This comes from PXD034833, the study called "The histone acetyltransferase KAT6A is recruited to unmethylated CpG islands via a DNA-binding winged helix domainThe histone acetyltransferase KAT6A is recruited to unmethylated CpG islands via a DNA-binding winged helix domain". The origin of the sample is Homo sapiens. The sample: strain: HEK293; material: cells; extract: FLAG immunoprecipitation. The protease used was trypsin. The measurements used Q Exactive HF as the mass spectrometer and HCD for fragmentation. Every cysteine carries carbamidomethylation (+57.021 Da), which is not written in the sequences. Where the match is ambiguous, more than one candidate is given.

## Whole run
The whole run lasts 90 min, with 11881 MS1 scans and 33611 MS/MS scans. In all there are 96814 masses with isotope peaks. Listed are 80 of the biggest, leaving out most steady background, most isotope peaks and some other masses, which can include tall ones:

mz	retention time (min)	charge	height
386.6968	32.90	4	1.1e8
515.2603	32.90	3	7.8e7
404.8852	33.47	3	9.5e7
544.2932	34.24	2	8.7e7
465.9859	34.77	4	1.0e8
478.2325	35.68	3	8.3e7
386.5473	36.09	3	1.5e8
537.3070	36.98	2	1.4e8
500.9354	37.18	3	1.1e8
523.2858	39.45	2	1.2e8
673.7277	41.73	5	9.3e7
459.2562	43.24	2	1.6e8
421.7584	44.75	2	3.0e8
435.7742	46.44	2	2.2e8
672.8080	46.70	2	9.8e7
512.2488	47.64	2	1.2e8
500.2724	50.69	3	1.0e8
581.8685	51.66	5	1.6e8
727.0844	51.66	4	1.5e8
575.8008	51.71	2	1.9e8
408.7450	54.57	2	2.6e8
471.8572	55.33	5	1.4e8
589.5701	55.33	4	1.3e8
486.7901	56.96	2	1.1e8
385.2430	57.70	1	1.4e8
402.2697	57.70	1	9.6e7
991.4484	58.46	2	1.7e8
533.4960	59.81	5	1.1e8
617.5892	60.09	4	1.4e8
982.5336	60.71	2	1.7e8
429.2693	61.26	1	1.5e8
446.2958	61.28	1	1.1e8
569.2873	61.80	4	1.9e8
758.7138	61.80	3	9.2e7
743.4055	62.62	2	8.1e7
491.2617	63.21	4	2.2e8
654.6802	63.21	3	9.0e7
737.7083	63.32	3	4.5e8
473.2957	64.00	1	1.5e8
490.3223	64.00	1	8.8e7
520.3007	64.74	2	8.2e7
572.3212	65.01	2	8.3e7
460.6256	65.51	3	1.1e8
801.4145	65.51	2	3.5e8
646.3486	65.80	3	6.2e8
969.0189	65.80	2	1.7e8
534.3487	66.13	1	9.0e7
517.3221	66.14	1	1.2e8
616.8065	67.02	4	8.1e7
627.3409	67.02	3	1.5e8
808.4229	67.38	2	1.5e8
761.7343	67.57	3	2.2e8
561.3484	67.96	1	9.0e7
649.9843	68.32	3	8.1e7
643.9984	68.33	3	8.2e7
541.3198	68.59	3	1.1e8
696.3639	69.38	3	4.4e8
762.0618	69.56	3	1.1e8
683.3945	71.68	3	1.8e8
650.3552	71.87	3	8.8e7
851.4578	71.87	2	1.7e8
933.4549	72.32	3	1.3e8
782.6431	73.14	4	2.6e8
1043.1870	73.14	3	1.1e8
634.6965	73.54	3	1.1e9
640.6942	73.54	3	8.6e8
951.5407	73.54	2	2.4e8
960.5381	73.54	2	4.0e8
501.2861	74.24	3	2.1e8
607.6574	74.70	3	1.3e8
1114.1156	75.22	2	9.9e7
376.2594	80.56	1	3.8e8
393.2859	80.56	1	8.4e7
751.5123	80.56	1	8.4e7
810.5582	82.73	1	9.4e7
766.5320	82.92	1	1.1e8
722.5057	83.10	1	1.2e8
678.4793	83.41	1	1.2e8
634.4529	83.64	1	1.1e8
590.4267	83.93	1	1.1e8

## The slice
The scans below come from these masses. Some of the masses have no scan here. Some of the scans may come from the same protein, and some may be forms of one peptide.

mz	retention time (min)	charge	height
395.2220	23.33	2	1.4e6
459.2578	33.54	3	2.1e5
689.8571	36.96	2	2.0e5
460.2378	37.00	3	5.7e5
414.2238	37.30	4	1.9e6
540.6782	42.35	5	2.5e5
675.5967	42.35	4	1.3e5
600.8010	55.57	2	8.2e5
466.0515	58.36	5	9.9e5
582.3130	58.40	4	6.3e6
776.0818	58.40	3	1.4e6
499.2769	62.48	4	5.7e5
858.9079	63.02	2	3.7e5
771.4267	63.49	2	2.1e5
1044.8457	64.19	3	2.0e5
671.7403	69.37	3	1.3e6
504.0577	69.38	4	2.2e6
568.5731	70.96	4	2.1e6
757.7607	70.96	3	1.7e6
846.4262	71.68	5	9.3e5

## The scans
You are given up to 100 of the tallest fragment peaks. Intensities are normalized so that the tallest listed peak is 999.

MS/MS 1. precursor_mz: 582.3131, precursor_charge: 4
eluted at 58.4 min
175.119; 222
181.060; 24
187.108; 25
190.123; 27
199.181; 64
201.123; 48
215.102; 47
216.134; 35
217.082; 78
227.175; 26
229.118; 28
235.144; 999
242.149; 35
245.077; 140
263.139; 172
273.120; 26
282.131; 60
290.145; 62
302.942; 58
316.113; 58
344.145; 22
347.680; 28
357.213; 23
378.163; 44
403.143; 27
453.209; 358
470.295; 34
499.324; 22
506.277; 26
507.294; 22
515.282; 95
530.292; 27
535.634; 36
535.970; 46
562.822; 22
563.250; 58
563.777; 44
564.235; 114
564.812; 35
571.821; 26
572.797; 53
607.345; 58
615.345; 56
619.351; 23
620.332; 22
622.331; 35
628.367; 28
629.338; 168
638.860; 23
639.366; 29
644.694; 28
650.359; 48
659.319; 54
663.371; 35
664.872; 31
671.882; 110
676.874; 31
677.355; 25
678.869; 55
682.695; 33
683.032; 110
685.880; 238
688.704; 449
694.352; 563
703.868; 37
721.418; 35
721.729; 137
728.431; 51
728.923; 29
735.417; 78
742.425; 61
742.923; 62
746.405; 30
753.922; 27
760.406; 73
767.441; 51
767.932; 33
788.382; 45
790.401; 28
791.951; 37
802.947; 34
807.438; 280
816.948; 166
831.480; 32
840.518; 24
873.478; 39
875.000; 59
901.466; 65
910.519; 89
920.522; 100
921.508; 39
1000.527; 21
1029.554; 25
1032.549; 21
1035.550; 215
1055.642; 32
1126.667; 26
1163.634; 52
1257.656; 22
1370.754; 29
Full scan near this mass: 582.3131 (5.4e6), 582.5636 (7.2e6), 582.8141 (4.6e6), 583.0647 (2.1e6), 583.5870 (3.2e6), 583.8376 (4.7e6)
Marked peaks: 175.119 [y1], 187.108 [int VD-CO], 199.181 [int IL-CO], 201.123 [int DI-CO], 215.102 [int VD], 216.134 [int SK], 217.082 [int DE-CO], 227.175 [int IL], 229.118 [int DI], 235.144 [a2], 242.149 [int IQ], 245.077 [int DE], 263.139 [b2], 273.120 [y2-NH3], 282.131 [y4-H2O^2], 290.145 [y2], 316.113 [int DEA], 344.145 [int VDE], 347.680 [y5^2], 357.213 [int IKD], 378.163 [b3], 403.143 [int DEAS], 453.209 [y3], 470.295 [int IKDI], 499.324 [int KKEI], 563.250 [y4-H2O], 564.235 [y4-NH3], 607.345 [y15^3], 638.860 [y10^2], 639.366 [y10^2 M+1], 650.359 [y16^3], 688.704 [y17^3], 694.352 [y5], 703.868 [b12^2], 721.729 [y18^3], 760.406 [b13^2], 767.441 [y12^2], 790.401 [y6-NH3], 807.438 [y6], 816.948 [b14^2], 831.480 [y13^2], 873.478 [b15^2], 875.000 [y14^2], 910.519 [y15^2], 920.522 [y7], 1032.549 [y17^2], 1035.550 [y8], 1163.634 [y9]
Candidates:
- YVDEASKKEIKDILIQYDR: almost certain

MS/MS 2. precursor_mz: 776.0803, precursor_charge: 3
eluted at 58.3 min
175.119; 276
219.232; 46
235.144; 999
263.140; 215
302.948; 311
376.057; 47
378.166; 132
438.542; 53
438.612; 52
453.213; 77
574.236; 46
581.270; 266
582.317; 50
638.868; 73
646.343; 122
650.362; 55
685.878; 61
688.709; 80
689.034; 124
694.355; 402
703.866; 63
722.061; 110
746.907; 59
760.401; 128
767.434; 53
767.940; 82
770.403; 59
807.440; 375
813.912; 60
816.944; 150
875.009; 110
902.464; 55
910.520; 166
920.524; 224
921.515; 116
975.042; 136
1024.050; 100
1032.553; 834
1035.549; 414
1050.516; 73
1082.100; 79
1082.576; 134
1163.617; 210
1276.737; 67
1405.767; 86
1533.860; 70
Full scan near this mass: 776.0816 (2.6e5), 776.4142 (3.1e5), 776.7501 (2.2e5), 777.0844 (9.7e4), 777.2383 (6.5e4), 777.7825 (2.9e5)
Same neutral mass as scan 1, at another charge and at about the same time. The peaks in common include that scan's y8, y10^2, y12^2, y14^2, y15^2, y16^3, y17^2 and y17^3.
Marked peaks: 175.119 [y1], 235.144 [a2], 263.140 [b2], 378.166 [b3], 453.213 [y3], 581.270 [y4], 582.317 [y9^2], 638.868 [y10^2], 646.343 [b11^2], 650.362 [y16^3], 688.709 [y17^3], 694.355 [y5], 703.866 [b12^2], 760.401 [b13^2], 767.434 [y12^2], 767.940 [y12^2 M+1], 770.403 [precursor-NH3^3], 807.440 [y6], 816.944 [b14^2], 875.009 [y14^2], 910.520 [y15^2], 920.524 [y7], 975.042 [y16^2], 1024.050 [y17-NH3^2], 1032.553 [y17^2], 1035.549 [y8], 1050.516 [b9], 1082.100 [y18^2], 1163.617 [b10], 1276.737 [y10], 1405.767 [y11], 1533.860 [y12]
Candidates:
- YVDEASKKEIKDILIQYDR: almost certain

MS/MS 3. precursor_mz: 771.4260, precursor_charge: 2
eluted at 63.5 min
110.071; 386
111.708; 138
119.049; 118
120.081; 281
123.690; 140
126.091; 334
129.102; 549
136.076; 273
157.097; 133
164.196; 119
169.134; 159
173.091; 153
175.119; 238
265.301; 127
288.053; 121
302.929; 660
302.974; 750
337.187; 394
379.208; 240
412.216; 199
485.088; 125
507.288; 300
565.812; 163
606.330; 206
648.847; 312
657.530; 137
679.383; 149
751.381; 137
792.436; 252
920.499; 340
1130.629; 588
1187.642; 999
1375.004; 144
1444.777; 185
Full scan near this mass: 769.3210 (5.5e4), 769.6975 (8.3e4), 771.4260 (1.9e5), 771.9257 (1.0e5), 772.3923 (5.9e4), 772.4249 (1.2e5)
Marked peaks: 120.081 [immonium F], 175.119 [y1], 337.187 [b3-H2O], 379.208 [y3], 412.216 [b4], 565.812 [y10^2], 606.330 [y5], 792.436 [y7], 920.499 [y8], 1130.629 [y10], 1187.642 [y11]
Candidates:
- (+42.01)-PSKGPLQSVQVFGR: about even
- PSK(+42.01)GPLQSVQVFGR: about even
Same sequence; the site is what is uncertain.

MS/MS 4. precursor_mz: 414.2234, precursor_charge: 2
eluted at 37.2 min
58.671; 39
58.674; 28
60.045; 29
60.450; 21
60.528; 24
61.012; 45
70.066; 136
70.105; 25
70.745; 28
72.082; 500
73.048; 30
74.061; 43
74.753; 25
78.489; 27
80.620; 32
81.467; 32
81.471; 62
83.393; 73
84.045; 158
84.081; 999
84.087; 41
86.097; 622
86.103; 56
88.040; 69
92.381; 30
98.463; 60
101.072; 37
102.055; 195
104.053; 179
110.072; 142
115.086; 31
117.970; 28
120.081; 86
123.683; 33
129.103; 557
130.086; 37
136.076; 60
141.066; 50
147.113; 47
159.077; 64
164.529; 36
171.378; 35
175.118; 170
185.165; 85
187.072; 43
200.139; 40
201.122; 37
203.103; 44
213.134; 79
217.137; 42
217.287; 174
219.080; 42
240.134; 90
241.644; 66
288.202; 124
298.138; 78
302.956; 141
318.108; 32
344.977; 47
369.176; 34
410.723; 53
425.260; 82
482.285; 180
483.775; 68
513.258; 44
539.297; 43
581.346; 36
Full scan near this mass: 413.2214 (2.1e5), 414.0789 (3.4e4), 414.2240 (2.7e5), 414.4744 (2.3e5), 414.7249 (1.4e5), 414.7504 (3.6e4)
Marked peaks: 74.061 [a1], 84.045 [immonium E-H2O], 86.097 [immonium L/I], 102.055 [immonium E], 110.072 [immonium H], 175.118 [y1], 203.103 [b2], 288.202 [y2], 425.260 [y3]
Candidates:
- TTAEHLR: about even

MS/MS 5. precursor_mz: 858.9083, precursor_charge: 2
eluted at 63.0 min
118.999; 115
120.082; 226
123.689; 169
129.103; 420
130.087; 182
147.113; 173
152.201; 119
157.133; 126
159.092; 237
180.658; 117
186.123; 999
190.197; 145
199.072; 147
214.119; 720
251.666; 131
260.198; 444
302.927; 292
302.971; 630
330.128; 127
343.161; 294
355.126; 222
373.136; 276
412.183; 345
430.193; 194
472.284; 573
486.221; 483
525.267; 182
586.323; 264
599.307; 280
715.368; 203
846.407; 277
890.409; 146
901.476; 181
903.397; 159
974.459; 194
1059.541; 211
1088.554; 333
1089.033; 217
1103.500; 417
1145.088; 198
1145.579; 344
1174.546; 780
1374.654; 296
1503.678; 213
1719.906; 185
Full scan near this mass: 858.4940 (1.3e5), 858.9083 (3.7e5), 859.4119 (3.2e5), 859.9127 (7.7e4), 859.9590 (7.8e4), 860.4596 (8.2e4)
Marked peaks: 129.103 [y1-H2O], 130.087 [y1-NH3], 147.113 [y1], 186.123 [a2], 214.119 [b2], 260.198 [y2], 343.161 [b3], 412.183 [b4-H2O], 430.193 [b4], 472.284 [y4], 525.267 [b5-H2O], 586.323 [y5], 715.368 [y6], 846.407 [y7], 974.459 [y8], 1103.500 [y9], 1174.546 [y10], 1374.654 [y12], 1503.678 [y13]
Candidates:
- NVESIAEQMENPDLK: almost certain

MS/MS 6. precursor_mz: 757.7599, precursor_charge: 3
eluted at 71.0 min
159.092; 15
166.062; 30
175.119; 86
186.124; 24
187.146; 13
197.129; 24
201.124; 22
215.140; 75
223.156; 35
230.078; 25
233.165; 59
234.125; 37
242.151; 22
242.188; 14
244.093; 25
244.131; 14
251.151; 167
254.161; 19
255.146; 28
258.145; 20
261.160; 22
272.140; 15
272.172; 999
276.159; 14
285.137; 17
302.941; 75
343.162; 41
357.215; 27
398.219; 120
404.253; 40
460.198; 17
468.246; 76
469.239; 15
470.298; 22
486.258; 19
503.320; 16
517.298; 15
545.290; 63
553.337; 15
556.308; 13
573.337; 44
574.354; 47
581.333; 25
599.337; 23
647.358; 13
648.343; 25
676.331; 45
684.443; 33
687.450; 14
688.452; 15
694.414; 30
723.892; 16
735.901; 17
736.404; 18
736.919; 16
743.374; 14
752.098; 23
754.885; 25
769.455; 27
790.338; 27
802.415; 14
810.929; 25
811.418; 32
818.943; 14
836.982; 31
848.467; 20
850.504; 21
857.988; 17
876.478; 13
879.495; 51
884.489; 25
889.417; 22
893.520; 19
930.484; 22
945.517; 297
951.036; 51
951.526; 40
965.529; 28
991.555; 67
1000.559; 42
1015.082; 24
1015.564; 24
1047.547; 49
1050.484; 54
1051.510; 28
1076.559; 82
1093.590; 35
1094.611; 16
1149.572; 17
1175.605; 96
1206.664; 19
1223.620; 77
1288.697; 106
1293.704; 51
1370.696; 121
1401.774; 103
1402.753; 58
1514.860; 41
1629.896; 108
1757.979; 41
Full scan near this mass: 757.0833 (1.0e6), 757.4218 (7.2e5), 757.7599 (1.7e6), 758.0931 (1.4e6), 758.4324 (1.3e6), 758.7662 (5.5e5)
Marked peaks: 175.119 [y1], 215.140 [a2], 254.161 [y2-H2O], 255.146 [y2-NH3], 272.172 [y2], 357.215 [int IKD], 404.253 [b7-H2O^2], 468.246 [b4-H2O], 470.298 [int IKDI], 486.258 [b4], 581.333 [b5-H2O], 599.337 [b5], 694.414 [b6-H2O], 723.892 [y12^2], 735.901 [b12-H2O^2], 736.404 [b12-NH3^2], 752.098 [precursor-NH3^3], 836.982 [y14^2], 857.988 [b14^2], 893.520 [y15^2], 951.036 [y16^2], 991.555 [b17-H2O^2], 1000.559 [b17^2], 1015.082 [y17^2]
Candidates:
- EIKDILIQYDRTLLVADPR: highly likely

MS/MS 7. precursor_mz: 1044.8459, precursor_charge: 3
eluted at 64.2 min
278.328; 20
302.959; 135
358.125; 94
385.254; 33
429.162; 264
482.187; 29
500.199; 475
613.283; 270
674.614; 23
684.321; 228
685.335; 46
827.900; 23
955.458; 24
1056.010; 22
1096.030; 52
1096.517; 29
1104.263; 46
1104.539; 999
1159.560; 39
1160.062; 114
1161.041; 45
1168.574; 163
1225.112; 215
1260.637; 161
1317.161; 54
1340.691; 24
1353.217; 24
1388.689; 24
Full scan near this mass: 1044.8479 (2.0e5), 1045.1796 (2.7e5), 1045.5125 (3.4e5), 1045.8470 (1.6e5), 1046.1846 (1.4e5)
Marked peaks: 358.125 [b3], 385.254 [y3], 429.162 [b4], 482.187 [b5-H2O], 500.199 [b5], 613.283 [b6], 684.321 [b7], 827.900 [y17^2], 955.458 [y20^2], 1056.010 [y23^2], 1096.030 [y24-NH3^2], 1104.539 [y24^2], 1159.560 [y25-H2O^2], 1160.062 [y25-NH3^2], 1168.574 [y25^2], 1225.112 [y26^2], 1260.637 [y27^2], 1317.161 [y28^2], 1340.691 [y13]
Candidates:
- (+42.01)-ADEAALALQPGGSPSAAGADREAASSPAGEPLR: highly likely

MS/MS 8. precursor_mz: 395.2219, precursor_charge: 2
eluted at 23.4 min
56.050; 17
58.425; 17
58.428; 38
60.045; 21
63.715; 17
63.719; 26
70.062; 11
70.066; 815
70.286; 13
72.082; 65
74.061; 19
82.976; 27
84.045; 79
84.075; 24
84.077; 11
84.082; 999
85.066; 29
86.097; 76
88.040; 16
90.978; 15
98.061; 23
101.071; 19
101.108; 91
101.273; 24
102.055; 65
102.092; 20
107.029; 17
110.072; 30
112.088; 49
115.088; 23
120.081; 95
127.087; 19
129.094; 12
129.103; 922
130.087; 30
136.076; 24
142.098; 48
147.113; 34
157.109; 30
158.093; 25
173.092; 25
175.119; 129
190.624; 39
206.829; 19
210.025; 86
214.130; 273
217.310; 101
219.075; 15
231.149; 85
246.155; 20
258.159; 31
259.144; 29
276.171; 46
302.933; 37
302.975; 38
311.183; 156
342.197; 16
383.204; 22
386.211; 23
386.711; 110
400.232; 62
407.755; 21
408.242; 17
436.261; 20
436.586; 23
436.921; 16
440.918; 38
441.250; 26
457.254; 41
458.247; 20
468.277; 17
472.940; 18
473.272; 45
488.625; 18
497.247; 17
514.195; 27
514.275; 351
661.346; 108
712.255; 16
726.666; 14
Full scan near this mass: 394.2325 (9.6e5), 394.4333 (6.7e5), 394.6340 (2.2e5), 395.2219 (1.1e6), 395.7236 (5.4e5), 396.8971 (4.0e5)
Marked peaks: 70.066 [immonium P], 84.082 [immonium K-NH3], 101.108 [a1], 112.088 [immonium R-NH3], 120.081 [immonium F], 157.109 [y1-H2O], 158.093 [y1-NH3], 175.119 [y1], 246.155 [y2], 258.159 [b2-H2O], 259.144 [b2-NH3], 276.171 [b2], 383.204 [y4-NH3], 386.211 [precursor-H2O^2], 386.711 [precursor-NH3^2], 400.232 [y4], 457.254 [y5], 497.247 [y6-NH3], 514.275 [y6], 661.346 [y7]
Candidates:
- KFGGPGAR: almost certain

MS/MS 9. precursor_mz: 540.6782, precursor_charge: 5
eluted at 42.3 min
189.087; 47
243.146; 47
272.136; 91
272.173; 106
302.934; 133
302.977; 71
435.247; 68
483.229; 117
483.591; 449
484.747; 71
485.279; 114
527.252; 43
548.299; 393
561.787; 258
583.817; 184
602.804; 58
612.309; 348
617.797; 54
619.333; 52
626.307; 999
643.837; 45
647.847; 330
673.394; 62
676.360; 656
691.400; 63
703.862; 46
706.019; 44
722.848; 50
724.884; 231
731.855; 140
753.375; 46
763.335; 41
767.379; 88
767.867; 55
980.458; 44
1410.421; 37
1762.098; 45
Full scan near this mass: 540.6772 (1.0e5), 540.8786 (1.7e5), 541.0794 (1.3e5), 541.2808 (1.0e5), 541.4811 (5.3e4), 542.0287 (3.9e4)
Marked peaks: 243.146 [y5^2], 272.136 [b2], 435.247 [y8^2], 483.229 [b5], 483.591 [y15^3], 484.747 [b9^2], 485.279 [y5], 548.299 [y10^2], 561.787 [b11^2], 583.817 [y11^2], 617.797 [b12-NH3^2], 619.333 [y12^2], 626.307 [b12^2], 647.847 [y13^2], 676.360 [y14^2], 706.019 [b21^3], 722.848 [b15-H2O^2], 724.884 [y15^2], 731.855 [b15^2], 767.379 [b16^2]
Candidates:
- RDGPGLERSPGEPGGAAPEREVPAAAR: almost certain

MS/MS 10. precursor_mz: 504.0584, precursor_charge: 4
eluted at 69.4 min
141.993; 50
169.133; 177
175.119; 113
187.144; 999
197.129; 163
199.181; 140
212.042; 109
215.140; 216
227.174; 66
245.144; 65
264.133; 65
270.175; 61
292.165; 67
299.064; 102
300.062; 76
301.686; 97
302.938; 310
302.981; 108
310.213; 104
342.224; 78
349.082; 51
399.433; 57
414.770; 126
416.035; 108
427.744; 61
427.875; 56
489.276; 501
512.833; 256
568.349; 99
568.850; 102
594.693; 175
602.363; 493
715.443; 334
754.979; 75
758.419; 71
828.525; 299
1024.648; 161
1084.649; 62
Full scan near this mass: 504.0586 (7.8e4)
Marked peaks: 175.119 [y1], 187.144 [a2], 197.129 [b2-H2O], 199.181 [int LL-CO], 215.140 [b2], 227.174 [int LL], 245.144 [y4^2], 292.165 [int YK], 301.686 [y5^2], 310.213 [int PVL], 342.224 [y9^3], 414.770 [y7^2], 489.276 [y4], 512.833 [y9^2], 568.349 [y10-H2O^2], 568.850 [y10-H2O^2 M+1], 602.363 [y5], 715.443 [y6], 828.525 [y7], 1024.648 [y9]
Candidates:
- TLQYKLLEPVLLLGKER: highly likely

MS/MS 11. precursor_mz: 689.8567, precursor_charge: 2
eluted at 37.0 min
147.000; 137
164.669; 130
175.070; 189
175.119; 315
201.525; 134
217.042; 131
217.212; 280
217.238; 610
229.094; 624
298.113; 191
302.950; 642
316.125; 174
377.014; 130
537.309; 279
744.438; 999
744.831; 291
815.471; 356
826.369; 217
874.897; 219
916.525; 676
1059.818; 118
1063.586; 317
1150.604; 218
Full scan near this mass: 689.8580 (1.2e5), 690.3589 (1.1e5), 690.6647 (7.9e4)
Marked peaks: 175.119 [y1], 229.094 [b2], 298.113 [b3-H2O], 316.125 [b3], 744.438 [y7], 815.471 [y8], 916.525 [y9], 1063.586 [y10], 1150.604 [y11]
Candidates:
- NNSFTAPSTVGKR: almost certain

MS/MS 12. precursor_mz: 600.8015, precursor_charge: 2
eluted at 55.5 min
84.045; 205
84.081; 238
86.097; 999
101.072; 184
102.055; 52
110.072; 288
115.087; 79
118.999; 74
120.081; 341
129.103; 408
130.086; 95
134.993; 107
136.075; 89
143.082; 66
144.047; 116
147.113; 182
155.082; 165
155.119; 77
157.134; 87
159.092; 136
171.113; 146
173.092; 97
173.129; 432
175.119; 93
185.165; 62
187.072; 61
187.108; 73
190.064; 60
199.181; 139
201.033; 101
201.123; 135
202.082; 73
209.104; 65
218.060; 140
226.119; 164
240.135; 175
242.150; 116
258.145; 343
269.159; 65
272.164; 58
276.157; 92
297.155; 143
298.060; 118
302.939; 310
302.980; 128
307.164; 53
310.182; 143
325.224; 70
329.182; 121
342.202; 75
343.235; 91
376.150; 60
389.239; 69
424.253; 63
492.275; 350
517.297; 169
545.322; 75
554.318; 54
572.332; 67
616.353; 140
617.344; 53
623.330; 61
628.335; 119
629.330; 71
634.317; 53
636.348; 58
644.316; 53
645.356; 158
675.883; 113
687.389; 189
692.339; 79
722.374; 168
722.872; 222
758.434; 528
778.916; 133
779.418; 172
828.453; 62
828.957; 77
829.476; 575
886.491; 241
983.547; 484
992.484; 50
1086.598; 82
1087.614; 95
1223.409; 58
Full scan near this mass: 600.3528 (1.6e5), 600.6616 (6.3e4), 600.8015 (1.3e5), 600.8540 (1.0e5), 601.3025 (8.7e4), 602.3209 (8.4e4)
Marked peaks: 86.097 [immonium L/I], 159.092 [immonium W], 175.119 [y1], 190.064 [a2], 218.060 [b2], 226.119 [int PGA], 297.155 [int PGAA], 492.275 [y10^2], 545.322 [y4], 616.353 [y5], 687.389 [y6], 758.434 [y7], 829.476 [y8], 886.491 [y9], 983.547 [y10]
Candidates:
- GCPGAAAAALWR: almost certain

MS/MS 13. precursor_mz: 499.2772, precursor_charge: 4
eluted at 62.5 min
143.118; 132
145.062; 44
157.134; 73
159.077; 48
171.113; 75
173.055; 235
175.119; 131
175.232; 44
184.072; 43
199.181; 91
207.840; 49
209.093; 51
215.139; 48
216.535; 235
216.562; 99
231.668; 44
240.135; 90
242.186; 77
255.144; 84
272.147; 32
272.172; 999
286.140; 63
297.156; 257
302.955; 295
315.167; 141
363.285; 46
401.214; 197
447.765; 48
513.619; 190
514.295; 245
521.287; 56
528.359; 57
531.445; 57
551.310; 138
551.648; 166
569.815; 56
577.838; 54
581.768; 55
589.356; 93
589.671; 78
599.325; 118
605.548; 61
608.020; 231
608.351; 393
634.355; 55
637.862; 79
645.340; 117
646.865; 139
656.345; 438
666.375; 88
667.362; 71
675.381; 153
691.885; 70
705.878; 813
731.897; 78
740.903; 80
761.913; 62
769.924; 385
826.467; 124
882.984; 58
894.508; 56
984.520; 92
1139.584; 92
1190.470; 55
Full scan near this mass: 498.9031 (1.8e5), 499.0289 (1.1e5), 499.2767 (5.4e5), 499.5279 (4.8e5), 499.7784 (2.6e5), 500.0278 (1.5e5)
Marked peaks: 143.118 [int GL-CO], 145.062 [a2], 171.113 [int GL], 173.055 [b2], 175.119 [y1], 242.186 [int IK], 255.144 [y2-NH3], 272.172 [y2], 286.140 [int N(+0.98)GL], 401.214 [y3], 513.619 [y13^3], 514.295 [y4], 551.310 [y14^3], 551.648 [y14^3 M+1], 599.325 [y10^2], 608.020 [y16^3], 608.351 [y16^3 M+1], 645.340 [y5], 656.345 [y11^2], 666.375 [b7-NH3], 675.381 [b13^2], 705.878 [y12^2], 731.897 [b14-H2O^2], 740.903 [b14^2], 769.924 [y13^2], 826.467 [y14^2], 984.520 [y8]
Candidates:
- GN(+0.98)GLIKVNGRPLEMIEPR: highly likely

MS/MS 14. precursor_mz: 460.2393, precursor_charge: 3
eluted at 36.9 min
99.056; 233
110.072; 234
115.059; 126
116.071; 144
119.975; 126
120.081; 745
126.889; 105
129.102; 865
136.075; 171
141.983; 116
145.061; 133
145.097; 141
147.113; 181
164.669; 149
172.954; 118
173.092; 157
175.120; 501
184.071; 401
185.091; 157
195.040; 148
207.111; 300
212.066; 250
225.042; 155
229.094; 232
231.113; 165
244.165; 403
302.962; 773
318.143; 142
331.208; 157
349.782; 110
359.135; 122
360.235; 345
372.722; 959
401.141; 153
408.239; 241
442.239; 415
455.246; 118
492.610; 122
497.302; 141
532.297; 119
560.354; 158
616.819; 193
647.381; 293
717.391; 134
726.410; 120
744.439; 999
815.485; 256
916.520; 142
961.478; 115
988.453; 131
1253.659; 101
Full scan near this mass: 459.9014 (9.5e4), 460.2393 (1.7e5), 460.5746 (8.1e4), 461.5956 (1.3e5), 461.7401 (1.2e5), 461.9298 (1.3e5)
The same neutral mass as scan 11, in a different charge state and at about the same time. The peaks in common include scan 11's b2, y1, y7, y8 and y9.
Marked peaks: 120.081 [immonium F], 145.097 [int TA-CO], 173.092 [int TA], 175.120 [y1], 185.091 [int PS], 212.066 [b2-NH3], 229.094 [b2], 360.235 [y3], 372.722 [y7^2], 408.239 [y8^2], 532.297 [y10^2], 560.354 [y5], 647.381 [y6], 744.439 [y7], 815.485 [y8], 916.520 [y9]
Candidates:
- NNSFTAPSTVGKR: almost certain

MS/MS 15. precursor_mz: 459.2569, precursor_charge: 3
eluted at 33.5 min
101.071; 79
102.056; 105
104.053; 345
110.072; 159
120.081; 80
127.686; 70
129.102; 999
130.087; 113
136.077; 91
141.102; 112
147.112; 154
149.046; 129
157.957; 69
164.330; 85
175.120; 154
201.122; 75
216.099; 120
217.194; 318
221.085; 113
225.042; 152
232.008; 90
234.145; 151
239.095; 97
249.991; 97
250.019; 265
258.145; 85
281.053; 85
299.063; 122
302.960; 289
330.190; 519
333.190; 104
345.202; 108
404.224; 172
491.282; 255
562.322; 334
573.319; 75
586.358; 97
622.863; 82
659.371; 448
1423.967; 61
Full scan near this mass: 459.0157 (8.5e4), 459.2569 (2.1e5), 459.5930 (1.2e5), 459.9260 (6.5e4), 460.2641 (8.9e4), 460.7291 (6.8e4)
Marked peaks: 102.056 [immonium E], 104.053 [immonium M], 129.102 [y1-H2O], 130.087 [y1-NH3], 147.112 [y1], 216.099 [int AGS], 234.145 [y2], 258.145 [int GSI], 330.190 [y7^2], 491.282 [y5], 562.322 [y6], 622.863 [y12^2], 659.371 [y7]
Candidates:
- MKKELSPAGSISK: almost certain

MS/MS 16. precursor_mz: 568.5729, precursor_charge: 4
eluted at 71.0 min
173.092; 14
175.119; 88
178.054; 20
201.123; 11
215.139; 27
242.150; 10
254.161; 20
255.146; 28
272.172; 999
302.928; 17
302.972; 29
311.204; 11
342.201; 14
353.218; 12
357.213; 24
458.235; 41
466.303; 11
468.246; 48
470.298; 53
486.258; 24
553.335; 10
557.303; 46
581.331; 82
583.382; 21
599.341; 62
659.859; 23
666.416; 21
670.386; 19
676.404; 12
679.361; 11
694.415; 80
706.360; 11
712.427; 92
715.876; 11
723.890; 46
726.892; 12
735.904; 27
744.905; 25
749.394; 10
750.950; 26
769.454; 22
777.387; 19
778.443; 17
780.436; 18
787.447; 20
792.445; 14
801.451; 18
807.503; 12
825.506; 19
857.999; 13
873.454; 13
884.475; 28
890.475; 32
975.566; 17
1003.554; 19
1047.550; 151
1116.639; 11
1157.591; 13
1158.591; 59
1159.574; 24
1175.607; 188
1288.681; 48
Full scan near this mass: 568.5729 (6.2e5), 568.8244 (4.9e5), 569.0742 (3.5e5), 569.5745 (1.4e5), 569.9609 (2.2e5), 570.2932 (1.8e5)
Same neutral mass as scan 6, in a different charge state and at about the same time. The peaks in common include that scan's b4, b5, b14^2, y1, y2 and y12^2.
Marked peaks: 175.119 [y1], 215.139 [a2], 242.150 [int IQ], 254.161 [y2-H2O], 255.146 [y2-NH3], 272.172 [y2], 342.201 [int DIL], 353.218 [b3-H2O], 357.213 [int IKD], 458.235 [y4], 468.246 [b4-H2O], 470.298 [int IKDI], 486.258 [b4], 557.303 [y5], 581.331 [b5-H2O], 599.341 [b5], 659.859 [y11^2], 670.386 [y6], 694.415 [b6-H2O], 712.427 [b6], 723.890 [y12^2], 735.904 [b12-H2O^2], 744.905 [b12^2], 780.436 [y13^2], 792.445 [b13-H2O^2], 801.451 [b13^2], 807.503 [b7-H2O], 825.506 [b7], 857.999 [b14^2], 1116.639 [b9]
Candidates:
- EIKDILIQYDRTLLVADPR: almost certain

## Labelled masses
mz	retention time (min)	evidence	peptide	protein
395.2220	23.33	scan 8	KFGGPGAR	RPS16
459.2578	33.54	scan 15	MKKELSPAGSISK	PARN
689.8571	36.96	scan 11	NNSFTAPSTVGKR	PARN
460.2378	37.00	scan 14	NNSFTAPSTVGKR	PARN
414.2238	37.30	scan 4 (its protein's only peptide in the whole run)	TTAEHLR (only a guess)	NPIPB11, if the peptide is right (rests on one peptide)
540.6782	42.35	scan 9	RDGPGLERSPGEPGGAAPEREVPAAAR	SIRT1
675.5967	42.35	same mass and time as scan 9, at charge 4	RDGPGLERSPGEPGGAAPEREVPAAAR	SIRT1
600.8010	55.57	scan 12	GCPGAAAAALWR	SIRT1
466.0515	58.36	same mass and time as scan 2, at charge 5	YVDEASKKEIKDILIQYDR	RPS16
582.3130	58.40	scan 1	YVDEASKKEIKDILIQYDR	RPS16
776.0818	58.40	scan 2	YVDEASKKEIKDILIQYDR	RPS16
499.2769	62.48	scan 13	GN(+0.98)GLIKVNGRPLEMIEPR	RPS16
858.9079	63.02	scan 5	NVESIAEQMENPDLK	SIRT1
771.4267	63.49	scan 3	(+42.01)-PSKGPLQSVQVFGR (site uncertain)	RPS16
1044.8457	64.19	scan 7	(+42.01)-ADEAALALQPGGSPSAAGADREAASSPAGEPLR	SIRT1
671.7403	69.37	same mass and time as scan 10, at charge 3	TLQYKLLEPVLLLGKER	RPS16
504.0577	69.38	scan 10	TLQYKLLEPVLLLGKER	RPS16
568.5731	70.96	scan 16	EIKDILIQYDRTLLVADPR	RPS16
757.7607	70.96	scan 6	EIKDILIQYDRTLLVADPR	RPS16
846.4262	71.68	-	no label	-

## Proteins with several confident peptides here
- Scans 1, 2, 3, 6, 8, 10, 13 and 16: 6 peptides of Small ribosomal subunit protein uS9 (RPS16, P62249). These scans cover residues 2-15, 28-62, 99-125 and 131-138 of its 146 residues.
- Scans 5, 7, 9 and 12: 4 peptides of NAD-dependent protein deacetylase sirtuin-1 (SIRT1, Q96EB6). These scans cover residues 2-34, 39-77 and 587-601 of its 747 residues.
- Scans 11, 14 and 15: 2 peptides of Poly(A)-specific ribonuclease PARN (PARN, O95453). These scans cover residues 555-567 and 614-626 of its 639 residues.